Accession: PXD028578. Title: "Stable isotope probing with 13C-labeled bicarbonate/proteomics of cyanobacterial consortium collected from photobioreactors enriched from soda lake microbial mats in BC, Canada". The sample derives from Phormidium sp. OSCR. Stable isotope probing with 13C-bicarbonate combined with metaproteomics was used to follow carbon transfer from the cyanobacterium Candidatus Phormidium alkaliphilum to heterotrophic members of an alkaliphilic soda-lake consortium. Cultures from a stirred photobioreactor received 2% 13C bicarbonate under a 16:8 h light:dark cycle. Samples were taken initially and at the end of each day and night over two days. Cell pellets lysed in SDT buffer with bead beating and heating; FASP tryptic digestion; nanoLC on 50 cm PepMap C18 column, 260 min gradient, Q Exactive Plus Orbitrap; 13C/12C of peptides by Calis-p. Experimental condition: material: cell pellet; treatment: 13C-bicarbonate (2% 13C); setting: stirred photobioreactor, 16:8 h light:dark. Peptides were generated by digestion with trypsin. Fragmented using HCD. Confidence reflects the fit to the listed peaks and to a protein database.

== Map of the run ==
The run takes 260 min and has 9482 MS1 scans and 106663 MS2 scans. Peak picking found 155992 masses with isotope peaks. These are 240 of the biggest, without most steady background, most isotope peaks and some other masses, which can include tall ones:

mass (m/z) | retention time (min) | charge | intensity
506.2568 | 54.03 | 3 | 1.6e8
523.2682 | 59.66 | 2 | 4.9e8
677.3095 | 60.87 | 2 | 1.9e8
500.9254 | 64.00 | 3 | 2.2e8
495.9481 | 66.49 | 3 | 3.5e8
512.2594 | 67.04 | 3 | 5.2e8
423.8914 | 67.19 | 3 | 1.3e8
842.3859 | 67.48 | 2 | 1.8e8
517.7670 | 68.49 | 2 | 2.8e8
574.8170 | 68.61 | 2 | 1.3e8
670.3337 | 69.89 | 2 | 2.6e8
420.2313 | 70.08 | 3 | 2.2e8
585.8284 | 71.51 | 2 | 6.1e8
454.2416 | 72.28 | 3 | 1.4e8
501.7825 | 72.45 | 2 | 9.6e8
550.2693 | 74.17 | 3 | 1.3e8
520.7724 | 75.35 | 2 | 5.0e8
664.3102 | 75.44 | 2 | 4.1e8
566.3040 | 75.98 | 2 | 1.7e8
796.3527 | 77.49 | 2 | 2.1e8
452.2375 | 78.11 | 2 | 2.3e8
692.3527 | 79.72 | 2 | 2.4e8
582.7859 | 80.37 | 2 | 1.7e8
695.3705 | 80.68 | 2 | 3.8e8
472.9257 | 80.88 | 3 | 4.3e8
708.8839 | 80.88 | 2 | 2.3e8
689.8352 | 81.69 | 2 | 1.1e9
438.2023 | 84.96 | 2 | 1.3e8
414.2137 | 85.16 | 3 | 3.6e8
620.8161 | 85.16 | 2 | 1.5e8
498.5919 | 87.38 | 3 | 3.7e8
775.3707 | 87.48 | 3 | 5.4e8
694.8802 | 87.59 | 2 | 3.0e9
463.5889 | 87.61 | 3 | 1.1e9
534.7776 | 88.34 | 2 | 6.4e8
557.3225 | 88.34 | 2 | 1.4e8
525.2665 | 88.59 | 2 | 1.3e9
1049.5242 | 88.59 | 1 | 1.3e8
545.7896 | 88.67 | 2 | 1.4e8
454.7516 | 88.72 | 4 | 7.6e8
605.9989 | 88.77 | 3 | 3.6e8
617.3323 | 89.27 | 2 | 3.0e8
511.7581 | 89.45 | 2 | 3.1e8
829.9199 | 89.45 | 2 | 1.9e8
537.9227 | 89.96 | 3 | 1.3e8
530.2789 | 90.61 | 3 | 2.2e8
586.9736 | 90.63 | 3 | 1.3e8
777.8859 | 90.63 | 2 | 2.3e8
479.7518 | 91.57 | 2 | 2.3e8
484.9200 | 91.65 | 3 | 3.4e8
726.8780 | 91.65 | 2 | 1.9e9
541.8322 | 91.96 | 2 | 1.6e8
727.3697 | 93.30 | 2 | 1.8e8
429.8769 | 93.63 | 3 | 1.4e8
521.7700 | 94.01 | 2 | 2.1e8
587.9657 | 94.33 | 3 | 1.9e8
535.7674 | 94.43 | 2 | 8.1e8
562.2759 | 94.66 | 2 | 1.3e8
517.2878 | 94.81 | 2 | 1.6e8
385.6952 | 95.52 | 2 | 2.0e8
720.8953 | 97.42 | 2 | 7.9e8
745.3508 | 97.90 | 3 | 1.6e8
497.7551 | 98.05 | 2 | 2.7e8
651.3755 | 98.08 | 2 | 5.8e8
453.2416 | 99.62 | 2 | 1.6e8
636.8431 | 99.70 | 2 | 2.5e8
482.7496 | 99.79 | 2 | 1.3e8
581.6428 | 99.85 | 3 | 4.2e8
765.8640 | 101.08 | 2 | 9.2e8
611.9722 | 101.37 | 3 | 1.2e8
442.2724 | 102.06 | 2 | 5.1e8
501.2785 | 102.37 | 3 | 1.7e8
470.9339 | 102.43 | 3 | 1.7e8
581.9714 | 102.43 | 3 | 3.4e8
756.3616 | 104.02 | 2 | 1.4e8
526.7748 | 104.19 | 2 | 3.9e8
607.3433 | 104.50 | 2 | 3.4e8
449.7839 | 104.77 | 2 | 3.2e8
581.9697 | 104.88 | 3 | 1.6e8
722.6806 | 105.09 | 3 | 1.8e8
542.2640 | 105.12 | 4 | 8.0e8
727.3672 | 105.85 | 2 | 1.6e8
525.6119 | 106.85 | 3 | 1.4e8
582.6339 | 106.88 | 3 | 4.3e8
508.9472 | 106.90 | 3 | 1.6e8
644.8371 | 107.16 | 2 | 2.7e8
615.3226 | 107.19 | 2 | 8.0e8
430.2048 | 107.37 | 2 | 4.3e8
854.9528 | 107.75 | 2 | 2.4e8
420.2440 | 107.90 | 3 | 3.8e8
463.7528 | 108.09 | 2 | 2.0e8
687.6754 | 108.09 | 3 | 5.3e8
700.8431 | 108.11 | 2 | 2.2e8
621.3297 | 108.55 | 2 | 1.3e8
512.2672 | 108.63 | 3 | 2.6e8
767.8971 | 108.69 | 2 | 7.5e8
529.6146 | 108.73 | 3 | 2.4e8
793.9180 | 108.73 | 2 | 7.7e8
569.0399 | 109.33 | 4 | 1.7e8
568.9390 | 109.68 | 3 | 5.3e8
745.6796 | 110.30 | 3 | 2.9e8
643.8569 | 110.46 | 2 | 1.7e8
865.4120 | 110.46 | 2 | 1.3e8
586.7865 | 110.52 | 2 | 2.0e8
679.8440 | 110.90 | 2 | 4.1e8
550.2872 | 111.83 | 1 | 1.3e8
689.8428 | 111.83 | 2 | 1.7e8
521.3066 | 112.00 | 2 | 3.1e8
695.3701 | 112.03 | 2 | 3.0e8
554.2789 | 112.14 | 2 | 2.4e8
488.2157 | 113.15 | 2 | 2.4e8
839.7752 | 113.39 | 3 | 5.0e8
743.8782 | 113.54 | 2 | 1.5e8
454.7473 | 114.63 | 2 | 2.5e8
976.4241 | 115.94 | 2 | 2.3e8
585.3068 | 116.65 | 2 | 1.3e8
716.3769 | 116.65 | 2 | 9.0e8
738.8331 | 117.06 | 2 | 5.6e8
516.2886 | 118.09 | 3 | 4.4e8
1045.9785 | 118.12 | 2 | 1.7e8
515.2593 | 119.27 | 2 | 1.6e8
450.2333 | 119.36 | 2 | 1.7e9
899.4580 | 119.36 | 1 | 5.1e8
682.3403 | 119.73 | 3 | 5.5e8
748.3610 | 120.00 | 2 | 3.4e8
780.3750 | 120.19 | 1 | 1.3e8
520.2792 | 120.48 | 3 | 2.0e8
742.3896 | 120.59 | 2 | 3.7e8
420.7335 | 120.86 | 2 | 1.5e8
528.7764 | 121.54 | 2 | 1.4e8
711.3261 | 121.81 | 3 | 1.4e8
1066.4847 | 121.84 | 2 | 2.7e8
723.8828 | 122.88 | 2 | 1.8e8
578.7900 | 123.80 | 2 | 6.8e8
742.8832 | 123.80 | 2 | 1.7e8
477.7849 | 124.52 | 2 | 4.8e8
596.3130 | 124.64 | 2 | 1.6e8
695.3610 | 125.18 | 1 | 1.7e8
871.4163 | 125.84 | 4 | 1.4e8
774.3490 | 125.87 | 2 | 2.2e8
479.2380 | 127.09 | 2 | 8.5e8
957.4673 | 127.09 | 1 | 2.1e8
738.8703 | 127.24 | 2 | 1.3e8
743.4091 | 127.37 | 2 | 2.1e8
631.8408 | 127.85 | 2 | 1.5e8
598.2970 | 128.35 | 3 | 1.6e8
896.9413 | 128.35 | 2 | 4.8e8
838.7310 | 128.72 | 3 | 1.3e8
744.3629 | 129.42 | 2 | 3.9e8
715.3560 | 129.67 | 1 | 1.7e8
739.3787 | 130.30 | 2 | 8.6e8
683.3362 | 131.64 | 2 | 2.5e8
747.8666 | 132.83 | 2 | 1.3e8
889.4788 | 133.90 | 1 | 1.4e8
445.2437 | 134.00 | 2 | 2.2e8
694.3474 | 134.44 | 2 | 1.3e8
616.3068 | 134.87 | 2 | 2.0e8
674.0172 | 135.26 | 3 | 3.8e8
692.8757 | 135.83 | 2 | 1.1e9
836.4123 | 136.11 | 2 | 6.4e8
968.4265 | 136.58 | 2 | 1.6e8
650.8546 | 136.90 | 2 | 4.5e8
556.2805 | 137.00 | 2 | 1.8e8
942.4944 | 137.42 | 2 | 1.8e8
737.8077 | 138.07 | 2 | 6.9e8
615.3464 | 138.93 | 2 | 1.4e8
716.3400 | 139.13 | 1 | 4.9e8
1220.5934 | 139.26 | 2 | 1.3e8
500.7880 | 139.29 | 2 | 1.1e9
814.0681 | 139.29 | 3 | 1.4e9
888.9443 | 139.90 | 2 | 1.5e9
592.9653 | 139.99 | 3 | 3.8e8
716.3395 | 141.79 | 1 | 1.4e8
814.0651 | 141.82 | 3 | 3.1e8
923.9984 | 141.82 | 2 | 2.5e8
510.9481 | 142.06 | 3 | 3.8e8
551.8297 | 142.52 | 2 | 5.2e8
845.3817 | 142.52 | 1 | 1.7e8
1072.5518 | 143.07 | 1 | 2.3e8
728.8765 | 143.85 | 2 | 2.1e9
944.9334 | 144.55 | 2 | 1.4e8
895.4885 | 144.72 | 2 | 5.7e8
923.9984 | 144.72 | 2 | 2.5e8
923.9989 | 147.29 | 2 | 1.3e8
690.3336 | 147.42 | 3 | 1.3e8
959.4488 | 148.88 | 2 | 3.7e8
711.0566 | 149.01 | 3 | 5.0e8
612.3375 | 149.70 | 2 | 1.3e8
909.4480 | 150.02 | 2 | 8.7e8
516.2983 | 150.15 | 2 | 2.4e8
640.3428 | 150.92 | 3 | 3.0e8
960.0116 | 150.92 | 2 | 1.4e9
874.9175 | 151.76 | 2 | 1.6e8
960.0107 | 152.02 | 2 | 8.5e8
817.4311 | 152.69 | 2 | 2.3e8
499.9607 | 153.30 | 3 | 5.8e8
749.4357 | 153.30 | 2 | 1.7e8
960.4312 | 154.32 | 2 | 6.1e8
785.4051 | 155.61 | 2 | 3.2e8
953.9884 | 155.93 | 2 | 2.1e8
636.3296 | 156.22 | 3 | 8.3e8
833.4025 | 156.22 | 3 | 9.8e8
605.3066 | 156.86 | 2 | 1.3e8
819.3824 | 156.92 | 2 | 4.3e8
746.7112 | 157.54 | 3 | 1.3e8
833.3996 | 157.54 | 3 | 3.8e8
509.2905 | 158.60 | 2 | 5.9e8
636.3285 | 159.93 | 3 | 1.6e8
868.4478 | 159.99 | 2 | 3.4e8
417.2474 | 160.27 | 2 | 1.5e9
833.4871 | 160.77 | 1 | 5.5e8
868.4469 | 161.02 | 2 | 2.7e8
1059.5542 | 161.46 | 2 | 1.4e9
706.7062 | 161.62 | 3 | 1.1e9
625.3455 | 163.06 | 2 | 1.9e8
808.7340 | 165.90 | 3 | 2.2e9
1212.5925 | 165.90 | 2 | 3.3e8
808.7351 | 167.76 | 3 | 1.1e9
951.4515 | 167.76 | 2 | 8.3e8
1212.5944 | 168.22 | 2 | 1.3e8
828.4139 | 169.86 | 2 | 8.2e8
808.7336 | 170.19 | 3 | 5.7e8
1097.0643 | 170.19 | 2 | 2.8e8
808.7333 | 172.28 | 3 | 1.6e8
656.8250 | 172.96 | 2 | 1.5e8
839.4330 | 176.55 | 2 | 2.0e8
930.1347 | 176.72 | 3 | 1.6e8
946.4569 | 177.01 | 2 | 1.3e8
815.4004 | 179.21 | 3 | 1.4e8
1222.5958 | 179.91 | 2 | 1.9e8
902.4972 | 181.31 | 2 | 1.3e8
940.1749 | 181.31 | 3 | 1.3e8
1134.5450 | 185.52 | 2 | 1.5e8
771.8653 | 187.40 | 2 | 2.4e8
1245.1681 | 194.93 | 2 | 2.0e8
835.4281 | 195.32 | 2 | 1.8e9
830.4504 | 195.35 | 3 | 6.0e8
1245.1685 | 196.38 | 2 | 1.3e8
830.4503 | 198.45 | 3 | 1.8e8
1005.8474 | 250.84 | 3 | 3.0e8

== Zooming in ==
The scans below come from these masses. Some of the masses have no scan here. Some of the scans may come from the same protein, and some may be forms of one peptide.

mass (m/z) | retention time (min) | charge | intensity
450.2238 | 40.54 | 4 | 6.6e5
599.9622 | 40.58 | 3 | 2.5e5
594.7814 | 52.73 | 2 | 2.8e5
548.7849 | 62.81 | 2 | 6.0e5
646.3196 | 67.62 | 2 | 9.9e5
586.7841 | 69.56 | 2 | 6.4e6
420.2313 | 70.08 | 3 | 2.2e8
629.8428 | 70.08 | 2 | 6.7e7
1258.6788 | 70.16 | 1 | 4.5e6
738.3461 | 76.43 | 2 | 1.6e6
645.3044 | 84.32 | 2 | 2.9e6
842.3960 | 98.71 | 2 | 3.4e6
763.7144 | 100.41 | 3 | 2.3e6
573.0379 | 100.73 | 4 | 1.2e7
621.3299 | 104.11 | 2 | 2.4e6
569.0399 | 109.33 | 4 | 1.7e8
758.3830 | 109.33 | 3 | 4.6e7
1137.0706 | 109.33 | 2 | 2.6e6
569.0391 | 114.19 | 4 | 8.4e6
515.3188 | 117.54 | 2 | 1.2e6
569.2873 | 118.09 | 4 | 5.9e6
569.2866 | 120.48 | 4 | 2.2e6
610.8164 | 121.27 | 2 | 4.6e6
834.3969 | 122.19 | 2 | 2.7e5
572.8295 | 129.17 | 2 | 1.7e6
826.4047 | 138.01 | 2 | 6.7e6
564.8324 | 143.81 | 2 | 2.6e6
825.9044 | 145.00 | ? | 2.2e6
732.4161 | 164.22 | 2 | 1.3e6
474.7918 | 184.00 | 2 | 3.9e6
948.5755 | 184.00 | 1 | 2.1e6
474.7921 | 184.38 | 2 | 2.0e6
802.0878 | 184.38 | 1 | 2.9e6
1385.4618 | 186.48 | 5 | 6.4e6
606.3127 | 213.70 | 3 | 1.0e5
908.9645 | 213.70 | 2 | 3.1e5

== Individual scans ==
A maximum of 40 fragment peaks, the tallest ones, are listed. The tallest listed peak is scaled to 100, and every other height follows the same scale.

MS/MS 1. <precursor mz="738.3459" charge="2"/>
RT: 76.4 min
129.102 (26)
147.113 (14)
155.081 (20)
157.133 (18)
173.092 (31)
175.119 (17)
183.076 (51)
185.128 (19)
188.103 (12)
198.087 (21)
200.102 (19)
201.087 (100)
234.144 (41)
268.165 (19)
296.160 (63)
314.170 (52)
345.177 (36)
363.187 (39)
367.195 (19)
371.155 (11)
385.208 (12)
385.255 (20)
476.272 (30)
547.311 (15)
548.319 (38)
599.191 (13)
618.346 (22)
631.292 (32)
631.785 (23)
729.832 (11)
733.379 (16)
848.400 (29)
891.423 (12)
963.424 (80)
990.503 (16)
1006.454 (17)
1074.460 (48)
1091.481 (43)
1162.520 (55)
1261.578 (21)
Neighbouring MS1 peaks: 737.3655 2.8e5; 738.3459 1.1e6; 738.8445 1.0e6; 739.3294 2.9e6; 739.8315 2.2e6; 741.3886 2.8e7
Fragment matches:
ion	m/z
y1-H2O	129.102
y1	147.113
int. AL-CO	157.133
a2	173.092
b2-H2O	183.076
int. AL	185.128
int. AQ	200.102
b2	201.087
y2	234.144
b3-H2O	296.160
b3	314.170
y3-H2O	345.177
y3	363.187
b4	385.208
y4	476.272
y5	547.311
y6	618.346
parent-NH3++	729.832
y7	733.379
y8	848.400
y9	963.424
y10-NH3	1074.460
y10	1091.481
y11	1162.520
Best hit: EALAQDDDAAIESK
Probability correct: 99%

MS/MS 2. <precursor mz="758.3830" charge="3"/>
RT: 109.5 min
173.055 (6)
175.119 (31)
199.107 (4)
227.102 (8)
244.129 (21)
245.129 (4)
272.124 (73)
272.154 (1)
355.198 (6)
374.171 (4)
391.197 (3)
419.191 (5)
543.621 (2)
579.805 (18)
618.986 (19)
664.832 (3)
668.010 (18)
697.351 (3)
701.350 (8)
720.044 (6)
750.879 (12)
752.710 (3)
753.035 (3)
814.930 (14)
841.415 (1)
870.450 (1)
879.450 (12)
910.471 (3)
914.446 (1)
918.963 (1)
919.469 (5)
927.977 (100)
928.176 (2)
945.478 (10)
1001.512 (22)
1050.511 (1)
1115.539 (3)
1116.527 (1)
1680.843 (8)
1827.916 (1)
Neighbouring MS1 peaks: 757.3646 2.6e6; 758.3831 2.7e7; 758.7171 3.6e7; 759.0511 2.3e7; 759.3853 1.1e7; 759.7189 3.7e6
Fragment matches:
ion	m/z
b2	173.055
y1	175.119
int. PE-CO	199.107
int. PE	227.102
a3	244.129
int. FP	245.129
b3	272.124
int. PEK	355.198
int. FPE	374.171
a4	391.197
b4	419.191
y10++	579.805
b12++	664.832
y17+++	668.010
int. PEKVNE	697.351
y12++	701.350
y19+++	720.044
y13++	750.879
parent-NH3+++	752.710
y14++	814.930
y15-H2O++	870.450
y15++	879.450
y16-H2O++	918.963
y16-NH3++	919.469
y16++	927.977
y8	945.478
y17++	1001.512
b10	1115.539
Best hit: DGVFPEKVNEGRPMVNTIDR
Probability correct: 99%

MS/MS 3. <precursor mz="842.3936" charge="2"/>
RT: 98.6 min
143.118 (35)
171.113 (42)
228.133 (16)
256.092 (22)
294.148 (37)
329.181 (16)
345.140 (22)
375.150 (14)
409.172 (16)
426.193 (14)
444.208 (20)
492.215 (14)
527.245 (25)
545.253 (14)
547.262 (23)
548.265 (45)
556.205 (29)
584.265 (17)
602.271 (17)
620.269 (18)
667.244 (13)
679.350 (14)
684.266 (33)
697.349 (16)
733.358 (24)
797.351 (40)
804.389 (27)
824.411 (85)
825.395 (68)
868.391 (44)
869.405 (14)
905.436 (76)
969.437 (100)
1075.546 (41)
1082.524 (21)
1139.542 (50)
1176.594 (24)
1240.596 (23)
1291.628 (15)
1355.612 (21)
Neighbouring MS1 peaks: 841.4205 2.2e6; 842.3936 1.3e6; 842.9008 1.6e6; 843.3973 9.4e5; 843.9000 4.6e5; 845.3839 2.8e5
Fragment matches:
ion	m/z
a2	143.118
b2	171.113
b3	228.133
y2	294.148
b4	329.181
int. AGTD	345.140
int. GTDT	375.150
y3	409.172
b5-H2O	426.193
b5	444.208
b6-H2O	527.245
b6	545.253
y4	556.205
b7-H2O	584.265
b7	602.271
y5-CH4SO	620.269
y5-NH3	667.244
y5	684.266
b8-H2O	697.349
y6-CH4SO	733.358
y6	797.351
y7-CH4SO	804.389
y7	868.391
y8-CH4SO	905.436
y8	969.437
y10-CH4SO	1075.546
y9	1082.524
y10	1139.542
y11-CH4SO	1176.594
y11	1240.596
y12	1355.612
Best hit: VAGTDTGITALQM[Oxidation]DM[Oxidation]K
Probability correct: 90%

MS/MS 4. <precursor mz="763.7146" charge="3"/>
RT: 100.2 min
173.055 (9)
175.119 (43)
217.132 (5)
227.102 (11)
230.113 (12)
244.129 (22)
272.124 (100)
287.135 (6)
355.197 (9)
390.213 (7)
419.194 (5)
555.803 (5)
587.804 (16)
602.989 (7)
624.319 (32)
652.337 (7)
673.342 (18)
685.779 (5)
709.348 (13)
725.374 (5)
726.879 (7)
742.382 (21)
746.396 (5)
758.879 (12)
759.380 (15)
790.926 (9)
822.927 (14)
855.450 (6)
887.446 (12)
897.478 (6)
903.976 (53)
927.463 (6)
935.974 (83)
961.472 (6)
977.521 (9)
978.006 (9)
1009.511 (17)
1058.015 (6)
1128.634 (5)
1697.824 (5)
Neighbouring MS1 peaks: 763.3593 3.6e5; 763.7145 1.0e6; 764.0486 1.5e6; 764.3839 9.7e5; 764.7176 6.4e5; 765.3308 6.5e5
Compared with scan 2, this peptide measures about 15.99 Da heavier. Recurring here: that scan's b2, b3, b4 and y1. Shifted by that mass, divided by the ion's charge: scan 2's y8 to 961.472, y10++ to 587.804, y12++ to 709.348, y13++ to 758.879, y14++ to 822.927.
Fragment matches:
ion	m/z
b2	173.055
y1	175.119
int. PE	227.102
a3	244.129
b3	272.124
int. PEK	355.197
b4	419.194
y10-CH4SO++	555.803
y10++	587.804
y17+++	673.342
y12++	709.348
y19+++	725.374
y13-CH4SO++	726.879
parent-CH4SO+++	742.382
y13++	758.879
y13++ 13C	759.380
y14-CH4SO++	790.926
y14++	822.927
y15-CH4SO++	855.450
y15++	887.446
y8-CH4SO	897.478
y16-CH4SO++	903.976
y16-NH3++	927.463
y16++	935.974
y8	961.472
y17++	1009.511
b19++	1058.015
Best hit: DGVFPEKVNEGRPM[Oxidation]VNTIDR
Probability correct: 99%

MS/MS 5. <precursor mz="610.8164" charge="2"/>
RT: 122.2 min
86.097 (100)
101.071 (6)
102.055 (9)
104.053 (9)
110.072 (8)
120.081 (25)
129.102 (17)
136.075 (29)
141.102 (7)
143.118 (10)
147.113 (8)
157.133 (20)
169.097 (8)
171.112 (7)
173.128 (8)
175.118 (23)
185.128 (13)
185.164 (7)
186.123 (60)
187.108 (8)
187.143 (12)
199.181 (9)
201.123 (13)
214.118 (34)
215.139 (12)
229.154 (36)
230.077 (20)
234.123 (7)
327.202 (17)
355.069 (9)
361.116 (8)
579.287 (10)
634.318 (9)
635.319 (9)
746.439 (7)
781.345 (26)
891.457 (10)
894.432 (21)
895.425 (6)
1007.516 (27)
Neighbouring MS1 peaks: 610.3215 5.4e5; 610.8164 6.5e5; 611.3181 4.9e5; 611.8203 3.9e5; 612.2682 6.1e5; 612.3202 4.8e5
Fragment matches:
ion	m/z
immonium L/I	86.097
immonium E	102.055
immonium F	120.081
int. LS-CO	173.128
y1	175.118
a2	186.123
int. LS	201.123
b2	214.118
b3	327.202
y5	579.287
y7	781.345
y8	894.432
y9	1007.516
Best hit: NVLLSDEGFAR
Probability correct: 99%

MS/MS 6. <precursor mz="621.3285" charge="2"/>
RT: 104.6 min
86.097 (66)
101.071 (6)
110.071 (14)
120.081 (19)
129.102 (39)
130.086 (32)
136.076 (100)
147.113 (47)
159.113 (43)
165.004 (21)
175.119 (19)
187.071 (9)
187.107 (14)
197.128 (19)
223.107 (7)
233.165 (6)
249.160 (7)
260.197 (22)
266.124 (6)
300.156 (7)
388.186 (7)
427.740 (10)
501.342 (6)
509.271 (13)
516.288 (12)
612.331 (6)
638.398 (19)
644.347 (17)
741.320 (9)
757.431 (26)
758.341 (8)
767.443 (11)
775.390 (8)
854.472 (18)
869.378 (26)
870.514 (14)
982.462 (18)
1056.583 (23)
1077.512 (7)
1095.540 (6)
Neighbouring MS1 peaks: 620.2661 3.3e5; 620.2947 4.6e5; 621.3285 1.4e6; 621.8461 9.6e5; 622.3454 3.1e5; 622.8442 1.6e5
Fragment matches:
ion	m/z
immonium L/I	86.097
immonium Q	101.071
immonium H	110.071
y1-H2O	129.102
y1-NH3	130.086
immonium Y	136.076
y1	147.113
a2	197.128
y2	260.197
int. HQ	266.124
b3	388.186
y7++	427.740
y4	501.342
y8++	509.271
y5	638.398
b6	741.320
y6	767.443
y7	854.472
b7	869.378
b8	982.462
b9	1095.540
Best hit: [Gln->pyro-Glu]-QIYSEHQILK
Probability correct: 99%

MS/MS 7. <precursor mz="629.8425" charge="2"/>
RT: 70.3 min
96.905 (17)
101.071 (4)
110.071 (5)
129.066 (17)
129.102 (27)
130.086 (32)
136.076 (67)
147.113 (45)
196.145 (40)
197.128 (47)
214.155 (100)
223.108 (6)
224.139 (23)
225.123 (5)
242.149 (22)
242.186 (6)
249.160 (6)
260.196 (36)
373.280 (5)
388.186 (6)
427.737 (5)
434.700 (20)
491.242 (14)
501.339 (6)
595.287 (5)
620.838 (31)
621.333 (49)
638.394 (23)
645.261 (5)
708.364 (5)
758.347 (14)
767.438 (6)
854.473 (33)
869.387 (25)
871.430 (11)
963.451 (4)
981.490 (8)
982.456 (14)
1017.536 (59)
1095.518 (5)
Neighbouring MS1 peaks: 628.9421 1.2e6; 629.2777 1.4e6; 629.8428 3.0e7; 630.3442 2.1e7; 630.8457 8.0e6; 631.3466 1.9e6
Compared with scan 6, this peptide measures about 17.03 Da heavier. Recurring here: scan 6's y1, y2, y4, y5, y6, y7 and y7++. Moved by the same mass: that scan's b6 to 758.347.
Fragment matches:
ion	m/z
a1	101.071
immonium H	110.071
y1-H2O	129.102
y1-NH3	130.086
immonium Y	136.076
y1	147.113
a2	214.155
b2-H2O	224.139
b2-NH3	225.123
b2	242.149
y2-H2O	242.186
y2	260.196
y3	373.280
b3-NH3	388.186
y7++	427.737
b7-H2O++	434.700
b8-H2O++	491.242
y4	501.339
parent-H2O++	620.838
parent-NH3++	621.333
y5	638.394
b6	758.347
y6	767.438
y7	854.473
b8-NH3	982.456
y8	1017.536
Best hit: QIYSEHQILK
Probability correct: 99%

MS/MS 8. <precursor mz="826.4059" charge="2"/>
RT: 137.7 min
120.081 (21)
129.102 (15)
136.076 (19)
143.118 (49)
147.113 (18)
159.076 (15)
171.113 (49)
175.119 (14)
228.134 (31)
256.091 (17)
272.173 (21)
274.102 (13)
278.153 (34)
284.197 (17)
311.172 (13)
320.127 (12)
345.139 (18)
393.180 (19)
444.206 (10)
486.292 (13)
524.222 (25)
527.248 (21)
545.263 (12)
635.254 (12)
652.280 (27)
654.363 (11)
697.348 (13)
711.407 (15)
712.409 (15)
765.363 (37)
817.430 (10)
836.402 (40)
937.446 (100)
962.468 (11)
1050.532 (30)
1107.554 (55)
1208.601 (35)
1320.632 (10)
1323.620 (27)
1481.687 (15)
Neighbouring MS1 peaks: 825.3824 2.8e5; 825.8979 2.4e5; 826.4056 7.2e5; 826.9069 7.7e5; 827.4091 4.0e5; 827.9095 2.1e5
Relative to scan 3, this peptide measures about 31.98 Da lighter. The peaks in common include scan 3's b2, b3 and b5. Moved by the same mass: that scan's y4 to 524.222, y5 to 652.280, y6 to 765.363, y7 to 836.402, y8 to 937.446.
Fragment matches:
ion	m/z
y1-H2O	129.102
a2	143.118
y1	147.113
int. GT	159.076
b2	171.113
b3	228.134
int. GTD-H2O	256.091
int. GTD	274.102
y2	278.153
b4-H2O	311.172
int. AGTD	345.139
y3	393.180
b5	444.206
y4	524.222
b6-H2O	527.248
y5-NH3	635.254
y5	652.280
b8-H2O	697.348
y6	765.363
y7	836.402
y8	937.446
y9	1050.532
y10	1107.554
y11	1208.601
y12	1323.620
y14	1481.687
Best hit: VAGTDTGITALQMDMK
Probability correct: 99%

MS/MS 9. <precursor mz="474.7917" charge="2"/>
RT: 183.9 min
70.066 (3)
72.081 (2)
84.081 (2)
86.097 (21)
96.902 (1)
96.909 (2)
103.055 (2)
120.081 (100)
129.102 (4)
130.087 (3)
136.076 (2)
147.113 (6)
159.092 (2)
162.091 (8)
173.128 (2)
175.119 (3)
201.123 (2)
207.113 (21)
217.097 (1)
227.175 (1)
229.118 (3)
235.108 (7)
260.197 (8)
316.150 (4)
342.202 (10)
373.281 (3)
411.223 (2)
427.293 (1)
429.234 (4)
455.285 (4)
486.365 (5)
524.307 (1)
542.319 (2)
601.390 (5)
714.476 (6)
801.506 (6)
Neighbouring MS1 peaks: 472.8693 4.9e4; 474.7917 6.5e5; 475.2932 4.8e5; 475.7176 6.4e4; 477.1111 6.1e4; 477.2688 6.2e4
Fragment matches:
ion	m/z
immonium K-NH3	84.081
immonium L/I	86.097
immonium F	120.081
y1-H2O	129.102
y1-NH3	130.087
y1	147.113
int. SL-CO	173.128
int. SL	201.123
a2	207.113
b2-H2O	217.097
int. LL	227.175
int. LD	229.118
b2	235.108
y2	260.197
int. SLD	316.150
int. LDL	342.202
y3	373.281
int. SLDL	429.234
int. LDLL	455.285
y4	486.365
y5	601.390
y6	714.476
y7	801.506
Best hit: FSLDLLLK
Probability correct: 99%

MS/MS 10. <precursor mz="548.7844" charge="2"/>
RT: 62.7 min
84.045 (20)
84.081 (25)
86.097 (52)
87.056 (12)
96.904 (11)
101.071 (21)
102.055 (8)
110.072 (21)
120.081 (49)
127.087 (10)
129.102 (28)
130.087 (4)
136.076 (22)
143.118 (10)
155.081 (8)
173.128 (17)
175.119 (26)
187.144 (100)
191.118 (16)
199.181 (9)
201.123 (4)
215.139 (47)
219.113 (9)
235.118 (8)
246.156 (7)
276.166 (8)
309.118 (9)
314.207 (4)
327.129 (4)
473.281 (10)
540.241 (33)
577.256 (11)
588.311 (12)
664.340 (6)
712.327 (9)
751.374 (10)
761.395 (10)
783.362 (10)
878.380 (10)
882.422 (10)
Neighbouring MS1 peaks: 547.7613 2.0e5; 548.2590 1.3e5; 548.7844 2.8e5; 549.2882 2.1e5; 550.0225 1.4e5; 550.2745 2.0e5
Fragment matches:
ion	m/z
immonium E-H2O	84.045
immonium L/I	86.097
immonium E	102.055
immonium H	110.072
a2	187.144
b2	215.139
int. PH	235.118
b3	314.207
y5	540.241
y7	712.327
y8	783.362
Best hit: TIVATAPHSAE
Probability correct: 75%
Alternative assignments: something else 25%

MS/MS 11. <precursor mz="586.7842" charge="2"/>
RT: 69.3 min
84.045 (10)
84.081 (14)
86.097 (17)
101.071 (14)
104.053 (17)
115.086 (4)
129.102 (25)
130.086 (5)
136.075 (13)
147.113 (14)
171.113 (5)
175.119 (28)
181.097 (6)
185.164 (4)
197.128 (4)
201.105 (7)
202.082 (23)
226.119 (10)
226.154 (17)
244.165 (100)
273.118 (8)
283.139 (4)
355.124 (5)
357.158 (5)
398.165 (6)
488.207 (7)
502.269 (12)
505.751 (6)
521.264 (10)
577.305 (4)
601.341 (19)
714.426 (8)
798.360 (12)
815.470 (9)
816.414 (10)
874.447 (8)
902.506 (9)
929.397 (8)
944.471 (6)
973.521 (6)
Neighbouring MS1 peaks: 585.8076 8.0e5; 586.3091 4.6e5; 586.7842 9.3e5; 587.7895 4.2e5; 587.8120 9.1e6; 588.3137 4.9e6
Fragment matches:
ion	m/z
immonium Q-NH3	84.045
immonium K-NH3	84.081
immonium L/I	86.097
immonium Q	101.071
immonium M	104.053
y1-H2O	129.102
y1-NH3	130.086
y1	147.113
a2	201.105
y2-H2O	226.154
y2	244.165
int. PQG	283.139
b3	357.158
int. PQGD	398.165
y10++	521.264
y8	816.414
b9	929.397
y9	944.471
Best hit: MPQGDAITDPK
Probability correct: 99%

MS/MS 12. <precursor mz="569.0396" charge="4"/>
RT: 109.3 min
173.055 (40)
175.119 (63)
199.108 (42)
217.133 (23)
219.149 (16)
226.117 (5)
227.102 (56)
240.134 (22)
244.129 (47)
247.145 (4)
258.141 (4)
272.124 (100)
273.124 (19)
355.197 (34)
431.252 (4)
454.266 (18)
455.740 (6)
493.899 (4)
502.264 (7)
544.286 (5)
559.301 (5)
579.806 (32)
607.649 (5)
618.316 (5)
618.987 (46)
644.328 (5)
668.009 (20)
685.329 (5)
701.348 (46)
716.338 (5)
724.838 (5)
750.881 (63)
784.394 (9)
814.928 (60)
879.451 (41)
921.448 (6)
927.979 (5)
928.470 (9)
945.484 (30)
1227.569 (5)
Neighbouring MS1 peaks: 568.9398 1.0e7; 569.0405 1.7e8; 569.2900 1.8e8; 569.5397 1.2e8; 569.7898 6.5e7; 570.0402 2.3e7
Same neutral mass as scan 2, at another charge and at about the same time. Recurring here: scan 2's y8, y10++, y12++, y13++, y14++, y15++, y16++ and y17+++.
Fragment matches:
ion	m/z
b2	173.055
y1	175.119
int. PE-CO	199.108
int. VF-CO	219.149
int. PE	227.102
a3	244.129
int. VF	247.145
b3	272.124
int. PEK	355.197
int. PEKV	454.266
int. FPEK	502.264
y10++	579.806
y5	618.316
y16+++	618.987
y11++	644.328
y17+++	668.009
y12++	701.348
y13++	750.881
y14++	814.928
y15++	879.451
y16++	927.979
y8	945.484
Best hit: DGVFPEKVNEGRPMVNTIDR
Probability correct: 99%

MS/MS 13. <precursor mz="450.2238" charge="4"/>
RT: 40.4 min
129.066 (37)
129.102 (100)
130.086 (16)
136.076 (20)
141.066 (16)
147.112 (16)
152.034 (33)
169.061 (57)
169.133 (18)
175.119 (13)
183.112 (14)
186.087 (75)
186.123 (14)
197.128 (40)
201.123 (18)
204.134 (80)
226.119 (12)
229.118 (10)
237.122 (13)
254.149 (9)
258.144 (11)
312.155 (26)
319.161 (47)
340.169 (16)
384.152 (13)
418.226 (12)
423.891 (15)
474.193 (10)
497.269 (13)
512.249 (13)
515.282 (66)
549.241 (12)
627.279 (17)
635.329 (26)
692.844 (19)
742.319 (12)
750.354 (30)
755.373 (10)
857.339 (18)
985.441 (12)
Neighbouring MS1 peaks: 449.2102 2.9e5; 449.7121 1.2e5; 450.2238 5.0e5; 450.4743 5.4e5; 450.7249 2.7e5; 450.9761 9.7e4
Fragment matches:
ion	m/z
y1-H2O	129.102
y1-NH3	130.086
y1	147.112
b2-NH3	169.061
int. PV-CO	169.133
b2	186.087
y2-H2O	186.123
int. PV	197.128
int. LD-CO	201.123
y2	204.134
int. LD	229.118
y5++	258.144
int. PVN[Deamidated]	312.155
y3	319.161
int. PGND	384.152
y4	418.226
y12+++	423.891
int. DDSR	474.193
int. PGNDK	512.249
y5	515.282
y12++	635.329
y13++	692.844
y14++	750.354
Best hit: GQLDDSRPGNDKPVN[Deamidated]GK
Probability correct: 99%

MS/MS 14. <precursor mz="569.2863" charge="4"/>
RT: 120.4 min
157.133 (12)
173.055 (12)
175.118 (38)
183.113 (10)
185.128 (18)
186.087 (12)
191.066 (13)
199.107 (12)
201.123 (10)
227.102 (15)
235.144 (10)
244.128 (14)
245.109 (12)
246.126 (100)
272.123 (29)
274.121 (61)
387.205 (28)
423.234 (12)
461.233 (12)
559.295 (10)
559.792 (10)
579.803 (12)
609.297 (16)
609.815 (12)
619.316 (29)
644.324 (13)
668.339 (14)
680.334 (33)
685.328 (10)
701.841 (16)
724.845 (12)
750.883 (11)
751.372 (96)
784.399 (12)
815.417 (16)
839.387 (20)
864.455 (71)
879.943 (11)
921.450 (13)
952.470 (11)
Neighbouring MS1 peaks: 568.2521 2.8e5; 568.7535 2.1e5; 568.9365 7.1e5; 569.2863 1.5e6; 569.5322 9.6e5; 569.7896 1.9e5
Relative to scan 12, the neutral mass is about 0.99 Da heavier. The peaks in common include that scan's b2, b3, y1, y10++ and y11++. Moved by the same mass, divided by the ion's charge: scan 12's y12++ to 701.841, y13++ to 751.372, y14++ to 815.417, y15++ to 879.943, y16+++ to 619.316.
Fragment matches:
ion	m/z
b2	173.055
y1	175.118
a3	244.128
b3	272.123
y10++	579.803
y16+++	619.316
y11++	644.324
y17+++	668.339
y12++	701.841
y13++	751.372
y14++	815.417
y15++	879.943
Best hit: DGVFPEKVN[Deamidated]EGRPMVNTIDR
Probability correct: 98%

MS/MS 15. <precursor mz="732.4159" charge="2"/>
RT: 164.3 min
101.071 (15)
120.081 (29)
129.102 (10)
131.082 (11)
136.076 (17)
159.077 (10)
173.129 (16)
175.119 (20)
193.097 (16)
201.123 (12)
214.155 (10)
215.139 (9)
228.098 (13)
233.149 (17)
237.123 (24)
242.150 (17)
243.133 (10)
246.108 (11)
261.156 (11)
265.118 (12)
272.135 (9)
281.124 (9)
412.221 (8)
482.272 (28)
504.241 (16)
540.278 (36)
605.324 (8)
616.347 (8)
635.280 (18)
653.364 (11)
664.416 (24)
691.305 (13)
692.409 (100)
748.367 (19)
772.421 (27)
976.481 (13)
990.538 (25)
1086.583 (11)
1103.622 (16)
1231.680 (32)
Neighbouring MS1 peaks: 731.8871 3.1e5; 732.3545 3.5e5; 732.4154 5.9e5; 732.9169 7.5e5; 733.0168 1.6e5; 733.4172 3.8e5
Fragment matches:
ion	m/z
immonium Q	101.071
y2-H2O	215.139
y2	233.149
b2	272.135
int. PGSGL	412.221
b4	482.272
int. PGSGLQ	540.278
b12++	616.347
a6	664.416
b6	692.409
y8	772.421
b10	990.538
b11	1103.622
b12	1231.680
Best hit: DRPIPIPGSGLQIT
Probability correct: 90%

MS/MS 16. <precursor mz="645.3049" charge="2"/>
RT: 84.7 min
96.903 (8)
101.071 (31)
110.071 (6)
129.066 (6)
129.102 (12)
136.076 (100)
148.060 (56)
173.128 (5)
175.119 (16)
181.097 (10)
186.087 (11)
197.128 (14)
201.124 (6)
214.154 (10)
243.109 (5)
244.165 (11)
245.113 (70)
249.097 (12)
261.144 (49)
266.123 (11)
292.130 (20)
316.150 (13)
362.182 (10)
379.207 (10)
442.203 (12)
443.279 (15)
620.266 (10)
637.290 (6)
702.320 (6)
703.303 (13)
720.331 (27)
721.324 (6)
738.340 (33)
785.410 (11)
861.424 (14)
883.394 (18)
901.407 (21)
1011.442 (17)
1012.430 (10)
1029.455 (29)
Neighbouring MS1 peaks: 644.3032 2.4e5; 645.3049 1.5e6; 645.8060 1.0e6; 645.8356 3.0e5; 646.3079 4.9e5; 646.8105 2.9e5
Fragment matches:
ion	m/z
a1	101.071
immonium H	110.071
immonium Y	136.076
y1	148.060
b2-NH3	249.097
y2	261.144
b2	266.123
int. YQ	292.130
b3-NH3	362.182
b3	379.207
b7-H2O++	442.203
b5-NH3	620.266
b5	637.290
b6-H2O	720.331
b6-NH3	721.324
b6	738.340
b7-H2O	883.394
b7	901.407
b8-H2O	1011.442
b8-NH3	1012.430
b8	1029.455
Best hit: QHIEETYQIE
Probability correct: 99%

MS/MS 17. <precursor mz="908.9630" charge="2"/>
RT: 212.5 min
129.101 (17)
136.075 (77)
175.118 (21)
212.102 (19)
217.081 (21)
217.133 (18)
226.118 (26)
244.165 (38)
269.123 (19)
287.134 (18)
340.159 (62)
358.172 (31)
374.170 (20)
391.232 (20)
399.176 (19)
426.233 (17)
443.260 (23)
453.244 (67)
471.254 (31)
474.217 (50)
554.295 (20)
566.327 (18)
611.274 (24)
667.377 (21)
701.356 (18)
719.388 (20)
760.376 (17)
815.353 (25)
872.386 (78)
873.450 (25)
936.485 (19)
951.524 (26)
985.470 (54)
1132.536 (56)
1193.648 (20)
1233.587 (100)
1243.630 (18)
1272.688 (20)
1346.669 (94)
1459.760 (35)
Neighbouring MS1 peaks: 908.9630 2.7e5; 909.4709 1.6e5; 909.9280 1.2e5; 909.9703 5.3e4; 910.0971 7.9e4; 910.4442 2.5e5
Fragment matches:
ion	m/z
y1-H2O	129.101
immonium Y	136.075
b2	217.081
y2	244.165
int. PFE	374.170
y3	391.232
y4	554.295
y5	667.377
y12++	719.388
y8	951.524
b10-H2O	1132.536
y10	1193.648
Best hit: TDYPFEINGILYFPK
Probability correct: 99%

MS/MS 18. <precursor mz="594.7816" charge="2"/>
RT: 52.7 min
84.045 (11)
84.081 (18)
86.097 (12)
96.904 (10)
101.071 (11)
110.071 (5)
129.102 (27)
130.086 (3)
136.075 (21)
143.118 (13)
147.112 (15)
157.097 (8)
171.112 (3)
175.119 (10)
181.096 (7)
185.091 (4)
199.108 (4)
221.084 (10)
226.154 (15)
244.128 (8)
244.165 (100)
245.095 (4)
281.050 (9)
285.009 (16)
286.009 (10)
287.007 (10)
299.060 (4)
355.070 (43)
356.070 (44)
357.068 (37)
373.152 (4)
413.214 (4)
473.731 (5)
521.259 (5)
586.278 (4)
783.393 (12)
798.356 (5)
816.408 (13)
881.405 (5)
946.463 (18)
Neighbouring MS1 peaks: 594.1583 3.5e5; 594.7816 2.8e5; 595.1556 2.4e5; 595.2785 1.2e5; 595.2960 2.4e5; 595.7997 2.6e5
Against scan 11, the neutral mass is about 15.99 Da heavier. Shared peaks include that scan's y1, y2, y8 and y10++. Moved by the same mass: scan 11's b3 to 373.152.
Fragment matches:
ion	m/z
immonium Q-NH3	84.045
immonium K-NH3	84.081
immonium L/I	86.097
immonium Q	101.071
y1-H2O	129.102
y1-NH3	130.086
y1	147.112
b2-CH4SO	181.096
y2-H2O	226.154
y2	244.165
b2	245.095
b3	373.152
y10++	521.259
y8	816.408
Best hit: M[Oxidation]PQGDAITDPK
Probability correct: 99%

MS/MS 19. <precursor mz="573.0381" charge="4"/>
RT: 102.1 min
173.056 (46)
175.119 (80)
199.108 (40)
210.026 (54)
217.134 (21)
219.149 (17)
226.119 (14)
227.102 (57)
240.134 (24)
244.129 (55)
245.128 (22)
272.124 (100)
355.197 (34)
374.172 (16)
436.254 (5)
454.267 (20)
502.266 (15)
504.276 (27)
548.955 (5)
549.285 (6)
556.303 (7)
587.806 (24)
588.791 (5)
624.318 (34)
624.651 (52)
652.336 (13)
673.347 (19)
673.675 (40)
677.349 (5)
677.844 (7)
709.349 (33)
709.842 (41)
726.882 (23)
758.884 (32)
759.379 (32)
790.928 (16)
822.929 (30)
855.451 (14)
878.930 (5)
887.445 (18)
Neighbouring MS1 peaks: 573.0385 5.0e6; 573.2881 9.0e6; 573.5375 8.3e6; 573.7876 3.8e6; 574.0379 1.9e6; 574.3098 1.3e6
Same neutral mass as scan 4, at another charge, but 2 min later. Shared peaks include that scan's b3, y1, y10++, y12++, y13++, y14++, y15++ and y17+++.
Fragment matches:
ion	m/z
b2	173.056
y1	175.119
int. PE-CO	199.108
int. FP-CO	217.134
int. PE	227.102
a3	244.129
int. FP	245.128
b3	272.124
int. PEK	355.197
int. FPE	374.172
int. PEKV	454.267
int. FPEK	502.266
y4	504.276
y14+++	548.955
y14+++ 13C	549.285
y10++	587.806
y16+++	624.318
y16+++ 13C	624.651
y17+++	673.347
y12-CH4SO++	677.349
y12++	709.349
y13-CH4SO++	726.882
y13++	758.884
y14-CH4SO++	790.928
y14++	822.929
y15-CH4SO++	855.451
y15-NH3++	878.930
y15++	887.445
Best hit: DGVFPEKVNEGRPM[Oxidation]VNTIDR
Probability correct: 99%

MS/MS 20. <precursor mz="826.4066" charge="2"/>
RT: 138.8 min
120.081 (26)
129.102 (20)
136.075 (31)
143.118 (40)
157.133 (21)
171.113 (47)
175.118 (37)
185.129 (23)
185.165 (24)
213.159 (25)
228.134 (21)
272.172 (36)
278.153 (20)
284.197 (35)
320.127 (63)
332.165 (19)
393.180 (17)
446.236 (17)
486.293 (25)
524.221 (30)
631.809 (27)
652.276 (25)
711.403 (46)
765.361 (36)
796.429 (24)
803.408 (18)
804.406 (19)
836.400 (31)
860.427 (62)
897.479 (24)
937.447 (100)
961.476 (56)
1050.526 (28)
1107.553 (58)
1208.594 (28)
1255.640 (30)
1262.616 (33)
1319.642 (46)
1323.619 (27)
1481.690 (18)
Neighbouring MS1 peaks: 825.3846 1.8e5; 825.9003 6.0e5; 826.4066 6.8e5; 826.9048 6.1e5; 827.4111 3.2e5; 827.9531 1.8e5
Same precursor as scan 8. The peaks in common include that scan's y6, y7, y8, y9, y10, y11, y12 and y14.
Fragment matches:
ion	m/z
y1-H2O	129.102
a2	143.118
int. AL-CO	157.133
b2	171.113
int. AL	185.129
b3	228.134
y2	278.153
y3	393.180
y4	524.221
y5	652.276
y6	765.361
y7	836.400
y8	937.447
y9	1050.526
y10	1107.553
y11	1208.594
y12	1323.619
y14	1481.690
Best hit: VAGTDTGITALQMDMK
Probability correct: 99%

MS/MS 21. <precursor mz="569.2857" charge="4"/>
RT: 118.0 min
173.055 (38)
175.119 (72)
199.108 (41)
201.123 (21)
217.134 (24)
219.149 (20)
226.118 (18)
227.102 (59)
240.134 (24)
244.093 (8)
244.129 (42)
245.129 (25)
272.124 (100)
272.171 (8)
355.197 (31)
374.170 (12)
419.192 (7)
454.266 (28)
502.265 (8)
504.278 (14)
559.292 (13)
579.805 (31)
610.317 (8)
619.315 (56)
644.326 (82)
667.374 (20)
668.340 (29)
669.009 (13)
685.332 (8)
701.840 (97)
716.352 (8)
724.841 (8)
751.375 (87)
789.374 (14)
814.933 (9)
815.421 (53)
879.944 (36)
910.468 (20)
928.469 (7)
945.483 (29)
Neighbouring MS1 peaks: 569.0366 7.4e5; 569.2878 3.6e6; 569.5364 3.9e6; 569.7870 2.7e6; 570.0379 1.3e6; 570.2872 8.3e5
The same precursor as scan 14, but 2 min earlier. The peaks in common include that scan's y10++, y11++, y12++, y13++, y14++, y15++, y16+++ and y17+++.
Fragment matches:
ion	m/z
b2	173.055
y1	175.119
int. PE-CO	199.108
int. FP-CO	217.134
int. PE	227.102
a3	244.129
int. FP	245.129
b3	272.124
int. PEK	355.197
int. FPE	374.170
b4	419.192
int. PEKV	454.266
int. FPEK	502.265
y4	504.278
y10++	579.805
y16+++	619.315
y11++	644.326
y17+++	668.340
y12++	701.840
y13++	751.375
y14++	815.421
y15++	879.944
y16++	928.469
y8	945.483
Best hit: DGVFPEKVN[Deamidated]EGRPMVNTIDR
Probability correct: 99%

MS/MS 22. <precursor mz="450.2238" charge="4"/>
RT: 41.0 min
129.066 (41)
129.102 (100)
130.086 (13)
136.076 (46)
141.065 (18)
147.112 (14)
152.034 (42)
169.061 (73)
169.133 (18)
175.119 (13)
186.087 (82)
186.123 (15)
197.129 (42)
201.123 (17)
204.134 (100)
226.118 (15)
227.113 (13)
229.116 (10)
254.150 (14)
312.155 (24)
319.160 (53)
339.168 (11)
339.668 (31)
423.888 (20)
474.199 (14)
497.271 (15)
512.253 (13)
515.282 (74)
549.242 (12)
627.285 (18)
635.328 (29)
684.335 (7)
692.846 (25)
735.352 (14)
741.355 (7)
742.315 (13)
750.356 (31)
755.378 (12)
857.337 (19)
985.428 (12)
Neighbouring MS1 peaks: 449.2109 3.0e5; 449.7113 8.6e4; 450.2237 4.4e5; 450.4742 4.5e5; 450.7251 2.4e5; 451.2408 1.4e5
Same precursor as scan 13. Shared peaks include scan 13's y1, y2, y3, y5, y12++, y12+++, y13++ and y14++.
Fragment matches:
ion	m/z
y1-H2O	129.102
y1-NH3	130.086
y1	147.112
b2-NH3	169.061
int. PV-CO	169.133
b2	186.087
y2-H2O	186.123
int. PV	197.129
int. LD-CO	201.123
y2	204.134
int. LD	229.116
int. PVN[Deamidated]	312.155
y3	319.160
y12+++	423.888
y5	515.282
y12++	635.328
y13-NH3++	684.335
y13++	692.846
y14-H2O++	741.355
y14++	750.356
Best hit: GQLDDSRPGNDKPVN[Deamidated]GK
Probability correct: 99%

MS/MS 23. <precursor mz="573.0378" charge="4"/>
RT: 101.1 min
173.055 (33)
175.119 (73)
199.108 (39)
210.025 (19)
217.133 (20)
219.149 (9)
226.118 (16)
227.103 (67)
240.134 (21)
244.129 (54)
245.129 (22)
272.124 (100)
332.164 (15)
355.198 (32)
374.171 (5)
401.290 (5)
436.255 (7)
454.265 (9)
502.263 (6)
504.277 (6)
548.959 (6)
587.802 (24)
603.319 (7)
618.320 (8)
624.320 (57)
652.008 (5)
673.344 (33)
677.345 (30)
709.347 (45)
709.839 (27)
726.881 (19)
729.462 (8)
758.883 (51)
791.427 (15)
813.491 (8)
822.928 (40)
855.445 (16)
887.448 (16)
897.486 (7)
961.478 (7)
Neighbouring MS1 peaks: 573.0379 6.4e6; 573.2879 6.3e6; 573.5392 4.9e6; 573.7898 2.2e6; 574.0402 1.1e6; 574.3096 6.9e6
Same neutral mass as scan 4, at another charge. Shared peaks include that scan's y1, y8, y10++, y12++, y13++, y14++, y15++ and y17+++.
Fragment matches:
ion	m/z
b2	173.055
y1	175.119
int. PE-CO	199.108
int. FP-CO	217.133
int. PE	227.103
a3	244.129
int. FP	245.129
b3	272.124
int. PEK	355.198
int. FPE	374.171
int. PEKV	454.265
int. FPEK	502.263
y4	504.277
y14+++	548.959
y10++	587.802
y5	618.320
y16+++	624.320
y17+++	673.344
y12-CH4SO++	677.345
y12++	709.347
y13-CH4SO++	726.881
y13++	758.883
y14++	822.928
y15-CH4SO++	855.445
y15++	887.448
y8	961.478
Best hit: DGVFPEKVNEGRPM[Oxidation]VNTIDR
Probability correct: 99%

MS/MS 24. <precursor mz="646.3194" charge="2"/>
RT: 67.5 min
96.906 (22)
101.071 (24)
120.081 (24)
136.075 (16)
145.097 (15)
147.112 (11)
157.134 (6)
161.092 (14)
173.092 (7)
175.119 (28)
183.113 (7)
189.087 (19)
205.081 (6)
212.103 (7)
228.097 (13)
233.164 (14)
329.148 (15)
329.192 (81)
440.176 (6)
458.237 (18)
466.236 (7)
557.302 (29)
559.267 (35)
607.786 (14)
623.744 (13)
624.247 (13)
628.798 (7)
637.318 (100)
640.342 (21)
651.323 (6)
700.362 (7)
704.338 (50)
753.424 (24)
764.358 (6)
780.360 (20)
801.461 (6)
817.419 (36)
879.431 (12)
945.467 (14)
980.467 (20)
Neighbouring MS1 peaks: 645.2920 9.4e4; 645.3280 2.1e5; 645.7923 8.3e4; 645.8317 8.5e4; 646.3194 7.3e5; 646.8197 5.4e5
Fragment matches:
ion	m/z
immonium Q	101.071
a2	161.092
y1	175.119
b2	189.087
b3-H2O	228.097
b4-H2O	329.148
y3	329.192
y4	458.237
y5	557.302
parent-H2O++	637.318
y6-CH4SO	640.342
y6	704.338
y7-CH4SO	753.424
y7	817.419
y8	945.467
Best hit: TSGTQIM[Oxidation]VEPGR
Probability correct: 99%

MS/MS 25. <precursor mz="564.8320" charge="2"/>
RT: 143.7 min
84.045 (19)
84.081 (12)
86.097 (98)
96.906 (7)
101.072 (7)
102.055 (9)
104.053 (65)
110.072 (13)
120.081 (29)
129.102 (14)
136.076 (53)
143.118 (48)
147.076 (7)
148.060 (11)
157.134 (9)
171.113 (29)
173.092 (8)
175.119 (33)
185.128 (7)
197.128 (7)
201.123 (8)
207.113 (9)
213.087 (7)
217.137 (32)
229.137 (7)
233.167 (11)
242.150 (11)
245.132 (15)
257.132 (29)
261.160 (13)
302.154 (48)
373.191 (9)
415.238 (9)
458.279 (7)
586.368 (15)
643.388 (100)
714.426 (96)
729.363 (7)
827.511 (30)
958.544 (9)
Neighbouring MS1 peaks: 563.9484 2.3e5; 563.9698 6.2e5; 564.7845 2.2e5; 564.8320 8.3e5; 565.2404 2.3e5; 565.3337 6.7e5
Fragment matches:
ion	m/z
immonium L/I	86.097
immonium M	104.053
a2	143.118
int. LA-CO	157.134
b2	171.113
y1	175.119
int. LA	185.128
int. IM-CO	217.137
int. LAG	242.150
int. IM	245.132
b3	302.154
int. MLAG	373.191
b4	415.238
y6	586.368
y7	643.388
y8	714.426
y9	827.511
y10	958.544
Best hit: GIMLAGGGALLR
Probability correct: 99%

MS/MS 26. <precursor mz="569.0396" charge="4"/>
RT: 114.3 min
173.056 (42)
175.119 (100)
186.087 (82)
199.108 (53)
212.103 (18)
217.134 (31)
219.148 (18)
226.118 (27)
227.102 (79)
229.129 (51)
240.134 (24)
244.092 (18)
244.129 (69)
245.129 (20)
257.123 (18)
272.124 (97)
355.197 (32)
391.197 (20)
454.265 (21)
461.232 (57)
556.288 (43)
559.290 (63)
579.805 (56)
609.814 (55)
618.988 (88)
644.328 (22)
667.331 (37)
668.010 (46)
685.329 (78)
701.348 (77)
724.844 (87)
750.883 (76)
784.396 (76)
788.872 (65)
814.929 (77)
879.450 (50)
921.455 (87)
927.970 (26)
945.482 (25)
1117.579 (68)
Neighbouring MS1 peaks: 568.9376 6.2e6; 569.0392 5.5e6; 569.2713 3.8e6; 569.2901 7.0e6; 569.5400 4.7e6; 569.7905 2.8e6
The same precursor as scan 12, but 5 min later. Shared peaks include that scan's y11++, y12++, y13++, y14++, y15++, y16++, y16+++ and y17+++.
Fragment matches:
ion	m/z
b2	173.056
y1	175.119
int. PE-CO	199.108
int. FP-CO	217.134
int. PE	227.102
int. NE	244.092
a3	244.129
int. FP	245.129
b3	272.124
int. PEK	355.197
int. PEKV	454.265
y10++	579.805
y16+++	618.988
y11++	644.328
y17+++	668.010
y12++	701.348
y13++	750.883
y14++	814.929
y15++	879.450
y16++	927.970
y8	945.482
Best hit: DGVFPEKVNEGRPMVNTIDR
Probability correct: 99%

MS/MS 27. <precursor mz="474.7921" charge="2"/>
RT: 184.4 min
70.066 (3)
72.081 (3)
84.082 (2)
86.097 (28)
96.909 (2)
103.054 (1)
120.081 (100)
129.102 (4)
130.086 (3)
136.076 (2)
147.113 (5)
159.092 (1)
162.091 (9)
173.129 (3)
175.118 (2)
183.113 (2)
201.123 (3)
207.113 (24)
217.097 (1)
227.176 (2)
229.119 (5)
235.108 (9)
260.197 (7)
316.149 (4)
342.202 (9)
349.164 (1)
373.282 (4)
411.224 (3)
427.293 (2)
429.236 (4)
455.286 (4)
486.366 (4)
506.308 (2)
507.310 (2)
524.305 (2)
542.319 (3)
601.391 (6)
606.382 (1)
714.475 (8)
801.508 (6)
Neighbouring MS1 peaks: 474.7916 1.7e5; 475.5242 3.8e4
The same precursor as scan 9. The peaks in common include scan 9's b2, y1, y2, y3, y4, y5, y6 and y7.
Fragment matches:
ion	m/z
immonium K-NH3	84.082
immonium L/I	86.097
immonium F	120.081
y1-H2O	129.102
y1-NH3	130.086
y1	147.113
int. SL-CO	173.129
int. SL-H2O	183.113
int. SL	201.123
a2	207.113
b2-H2O	217.097
int. LL	227.176
int. LD	229.119
b2	235.108
y2	260.197
int. SLD	316.149
int. LDL	342.202
y3	373.282
int. SLDL	429.236
int. LDLL	455.286
y4	486.366
y5	601.391
y6	714.475
y7	801.508
Best hit: FSLDLLLK
Probability correct: 99%

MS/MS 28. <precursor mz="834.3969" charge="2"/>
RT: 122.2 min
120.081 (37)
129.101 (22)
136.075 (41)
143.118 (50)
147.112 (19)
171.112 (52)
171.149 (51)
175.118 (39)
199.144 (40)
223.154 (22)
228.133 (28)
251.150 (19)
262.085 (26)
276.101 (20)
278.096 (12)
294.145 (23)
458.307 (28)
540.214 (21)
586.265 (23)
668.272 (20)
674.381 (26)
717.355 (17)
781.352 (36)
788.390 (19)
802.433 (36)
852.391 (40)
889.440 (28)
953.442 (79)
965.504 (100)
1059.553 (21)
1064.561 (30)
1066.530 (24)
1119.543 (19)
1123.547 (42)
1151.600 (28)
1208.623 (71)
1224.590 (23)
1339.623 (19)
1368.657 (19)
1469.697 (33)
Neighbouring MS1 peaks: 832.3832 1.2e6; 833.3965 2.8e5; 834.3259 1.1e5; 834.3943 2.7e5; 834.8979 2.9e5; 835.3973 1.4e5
Compared with scan 3, the neutral mass is about 15.99 Da lighter. The peaks in common include that scan's b2, b3 and y2. Shifted by that mass: scan 3's y4 to 540.214, y5 to 668.272, y6 to 781.352, y7 to 852.391, y8 to 953.442.
Fragment matches:
ion	m/z
y1-H2O	129.101
a2	143.118
y1	147.112
b2	171.112
b3	228.133
y2	294.145
y4	540.214
y5	668.272
y6-CH4SO	717.355
y6	781.352
y7-CH4SO	788.390
y7	852.391
y8-CH4SO	889.440
y8	953.442
y10-CH4SO	1059.553
y9	1066.530
y10	1123.547
y11	1224.590
y12	1339.623
Best hit: VAGTDTGITALQMDM[Oxidation]K
Probability correct: 85%
Alternative assignments: VAGTDTGITALQM[Oxidation]DMK 5%
Positional isomers that this scan does not fully resolve.

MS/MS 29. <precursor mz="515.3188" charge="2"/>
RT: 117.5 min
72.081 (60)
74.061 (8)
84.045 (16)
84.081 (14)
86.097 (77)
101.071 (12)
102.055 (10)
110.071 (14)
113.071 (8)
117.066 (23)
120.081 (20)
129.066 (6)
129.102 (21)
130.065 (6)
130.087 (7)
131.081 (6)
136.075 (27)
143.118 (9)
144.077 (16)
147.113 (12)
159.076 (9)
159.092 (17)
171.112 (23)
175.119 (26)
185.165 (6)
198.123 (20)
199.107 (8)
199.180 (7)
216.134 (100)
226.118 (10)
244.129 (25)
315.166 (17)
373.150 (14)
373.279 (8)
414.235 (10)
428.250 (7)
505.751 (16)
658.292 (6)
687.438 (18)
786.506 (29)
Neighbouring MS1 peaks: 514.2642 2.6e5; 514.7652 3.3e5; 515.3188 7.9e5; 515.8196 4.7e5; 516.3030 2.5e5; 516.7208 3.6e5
Fragment matches:
ion	m/z
immonium V	72.081
a1	74.061
immonium K-NH3	84.081
immonium L/I	86.097
y1-H2O	129.102
y1-NH3	130.087
y1	147.113
a3	216.134
b3-H2O	226.118
b3	244.129
b4	315.166
b5	428.250
y7	786.506
Best hit: TAAAIKDVLK
Probability correct: 55%
Alternative assignments: something else 45%

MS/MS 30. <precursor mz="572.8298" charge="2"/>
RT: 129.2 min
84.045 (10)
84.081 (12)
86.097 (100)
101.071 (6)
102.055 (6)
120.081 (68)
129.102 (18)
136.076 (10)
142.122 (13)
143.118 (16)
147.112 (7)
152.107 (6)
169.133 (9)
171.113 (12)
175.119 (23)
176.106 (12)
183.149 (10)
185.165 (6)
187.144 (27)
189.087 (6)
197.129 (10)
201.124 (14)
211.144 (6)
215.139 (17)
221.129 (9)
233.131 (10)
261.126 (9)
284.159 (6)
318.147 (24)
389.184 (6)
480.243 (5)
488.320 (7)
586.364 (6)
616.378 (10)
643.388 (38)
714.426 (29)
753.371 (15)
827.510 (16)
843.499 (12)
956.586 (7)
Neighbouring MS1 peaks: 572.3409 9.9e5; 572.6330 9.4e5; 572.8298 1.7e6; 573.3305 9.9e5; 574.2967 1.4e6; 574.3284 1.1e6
Against scan 25, the neutral mass is about 16.00 Da heavier. Recurring here: that scan's b2, y1, y6, y7, y8 and y9. Shifted by that mass: that scan's b3 to 318.147.
Fragment matches:
ion	m/z
immonium L/I	86.097
a2	143.118
b2	171.113
y1	175.119
int. IM[Oxidation]-CO	233.131
int. IM[Oxidation]	261.126
b3	318.147
int. M[Oxidation]LAG	389.184
y6	586.364
y7	643.388
y8	714.426
y9	827.510
Best hit: GIM[Oxidation]LAGGGALLR
Probability correct: 99%

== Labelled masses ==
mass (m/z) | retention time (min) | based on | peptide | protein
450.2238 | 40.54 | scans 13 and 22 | GQLDDSRPGNDKPVN[Deamidated]GK | -
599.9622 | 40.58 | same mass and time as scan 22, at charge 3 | GQLDDSRPGNDKPVN[Deamidated]GK | -
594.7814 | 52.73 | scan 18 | M[Oxidation]PQGDAITDPK | -
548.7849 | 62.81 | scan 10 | TIVATAPHSAE (uncertain) | -
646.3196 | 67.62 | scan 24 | TSGTQIM[Oxidation]VEPGR | -
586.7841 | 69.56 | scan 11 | MPQGDAITDPK | -
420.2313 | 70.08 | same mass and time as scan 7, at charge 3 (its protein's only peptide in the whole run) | QIYSEHQILK | Phycobilisome linker polypeptide (K9VJ63) (rests on one peptide)
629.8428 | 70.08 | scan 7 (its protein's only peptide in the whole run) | QIYSEHQILK | Phycobilisome linker polypeptide (K9VJ63) (rests on one peptide)
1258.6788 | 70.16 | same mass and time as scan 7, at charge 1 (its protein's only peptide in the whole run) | QIYSEHQILK | Phycobilisome linker polypeptide (K9VJ63) (rests on one peptide)
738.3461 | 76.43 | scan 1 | EALAQDDDAAIESK | -
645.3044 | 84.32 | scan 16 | QHIEETYQIE | -
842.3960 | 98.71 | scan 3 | VAGTDTGITALQM[Oxidation]DM[Oxidation]K | pnp
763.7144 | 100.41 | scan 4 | DGVFPEKVNEGRPM[Oxidation]VNTIDR | -
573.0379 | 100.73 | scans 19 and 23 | DGVFPEKVNEGRPM[Oxidation]VNTIDR | -
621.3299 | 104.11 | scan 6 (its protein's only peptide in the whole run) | [Gln->pyro-Glu]-QIYSEHQILK | Phycobilisome linker polypeptide (K9VJ63) (rests on one peptide)
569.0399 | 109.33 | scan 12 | DGVFPEKVNEGRPMVNTIDR | -
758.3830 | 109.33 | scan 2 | DGVFPEKVNEGRPMVNTIDR | -
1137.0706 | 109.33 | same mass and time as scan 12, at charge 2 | DGVFPEKVNEGRPMVNTIDR | -
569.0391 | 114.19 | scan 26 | DGVFPEKVNEGRPMVNTIDR | -
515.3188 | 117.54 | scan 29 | TAAAIKDVLK (uncertain) | pnp, if the peptide is right
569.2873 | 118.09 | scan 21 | DGVFPEKVN[Deamidated]EGRPMVNTIDR | -
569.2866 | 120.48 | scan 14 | DGVFPEKVN[Deamidated]EGRPMVNTIDR | -
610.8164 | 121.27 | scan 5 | NVLLSDEGFAR | -
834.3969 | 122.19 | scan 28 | VAGTDTGITALQMDM[Oxidation]K (site uncertain) | pnp
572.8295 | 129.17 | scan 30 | GIM[Oxidation]LAGGGALLR | -
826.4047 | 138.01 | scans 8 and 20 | VAGTDTGITALQMDMK | pnp
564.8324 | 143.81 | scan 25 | GIMLAGGGALLR | -
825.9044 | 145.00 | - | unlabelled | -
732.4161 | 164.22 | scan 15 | DRPIPIPGSGLQIT | -
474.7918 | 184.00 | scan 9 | FSLDLLLK | -
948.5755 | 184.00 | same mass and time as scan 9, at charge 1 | FSLDLLLK | -
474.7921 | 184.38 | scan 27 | FSLDLLLK | -
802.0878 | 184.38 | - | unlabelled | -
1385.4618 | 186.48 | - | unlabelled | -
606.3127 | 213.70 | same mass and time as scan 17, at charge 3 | TDYPFEINGILYFPK | -
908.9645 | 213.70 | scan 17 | TDYPFEINGILYFPK | -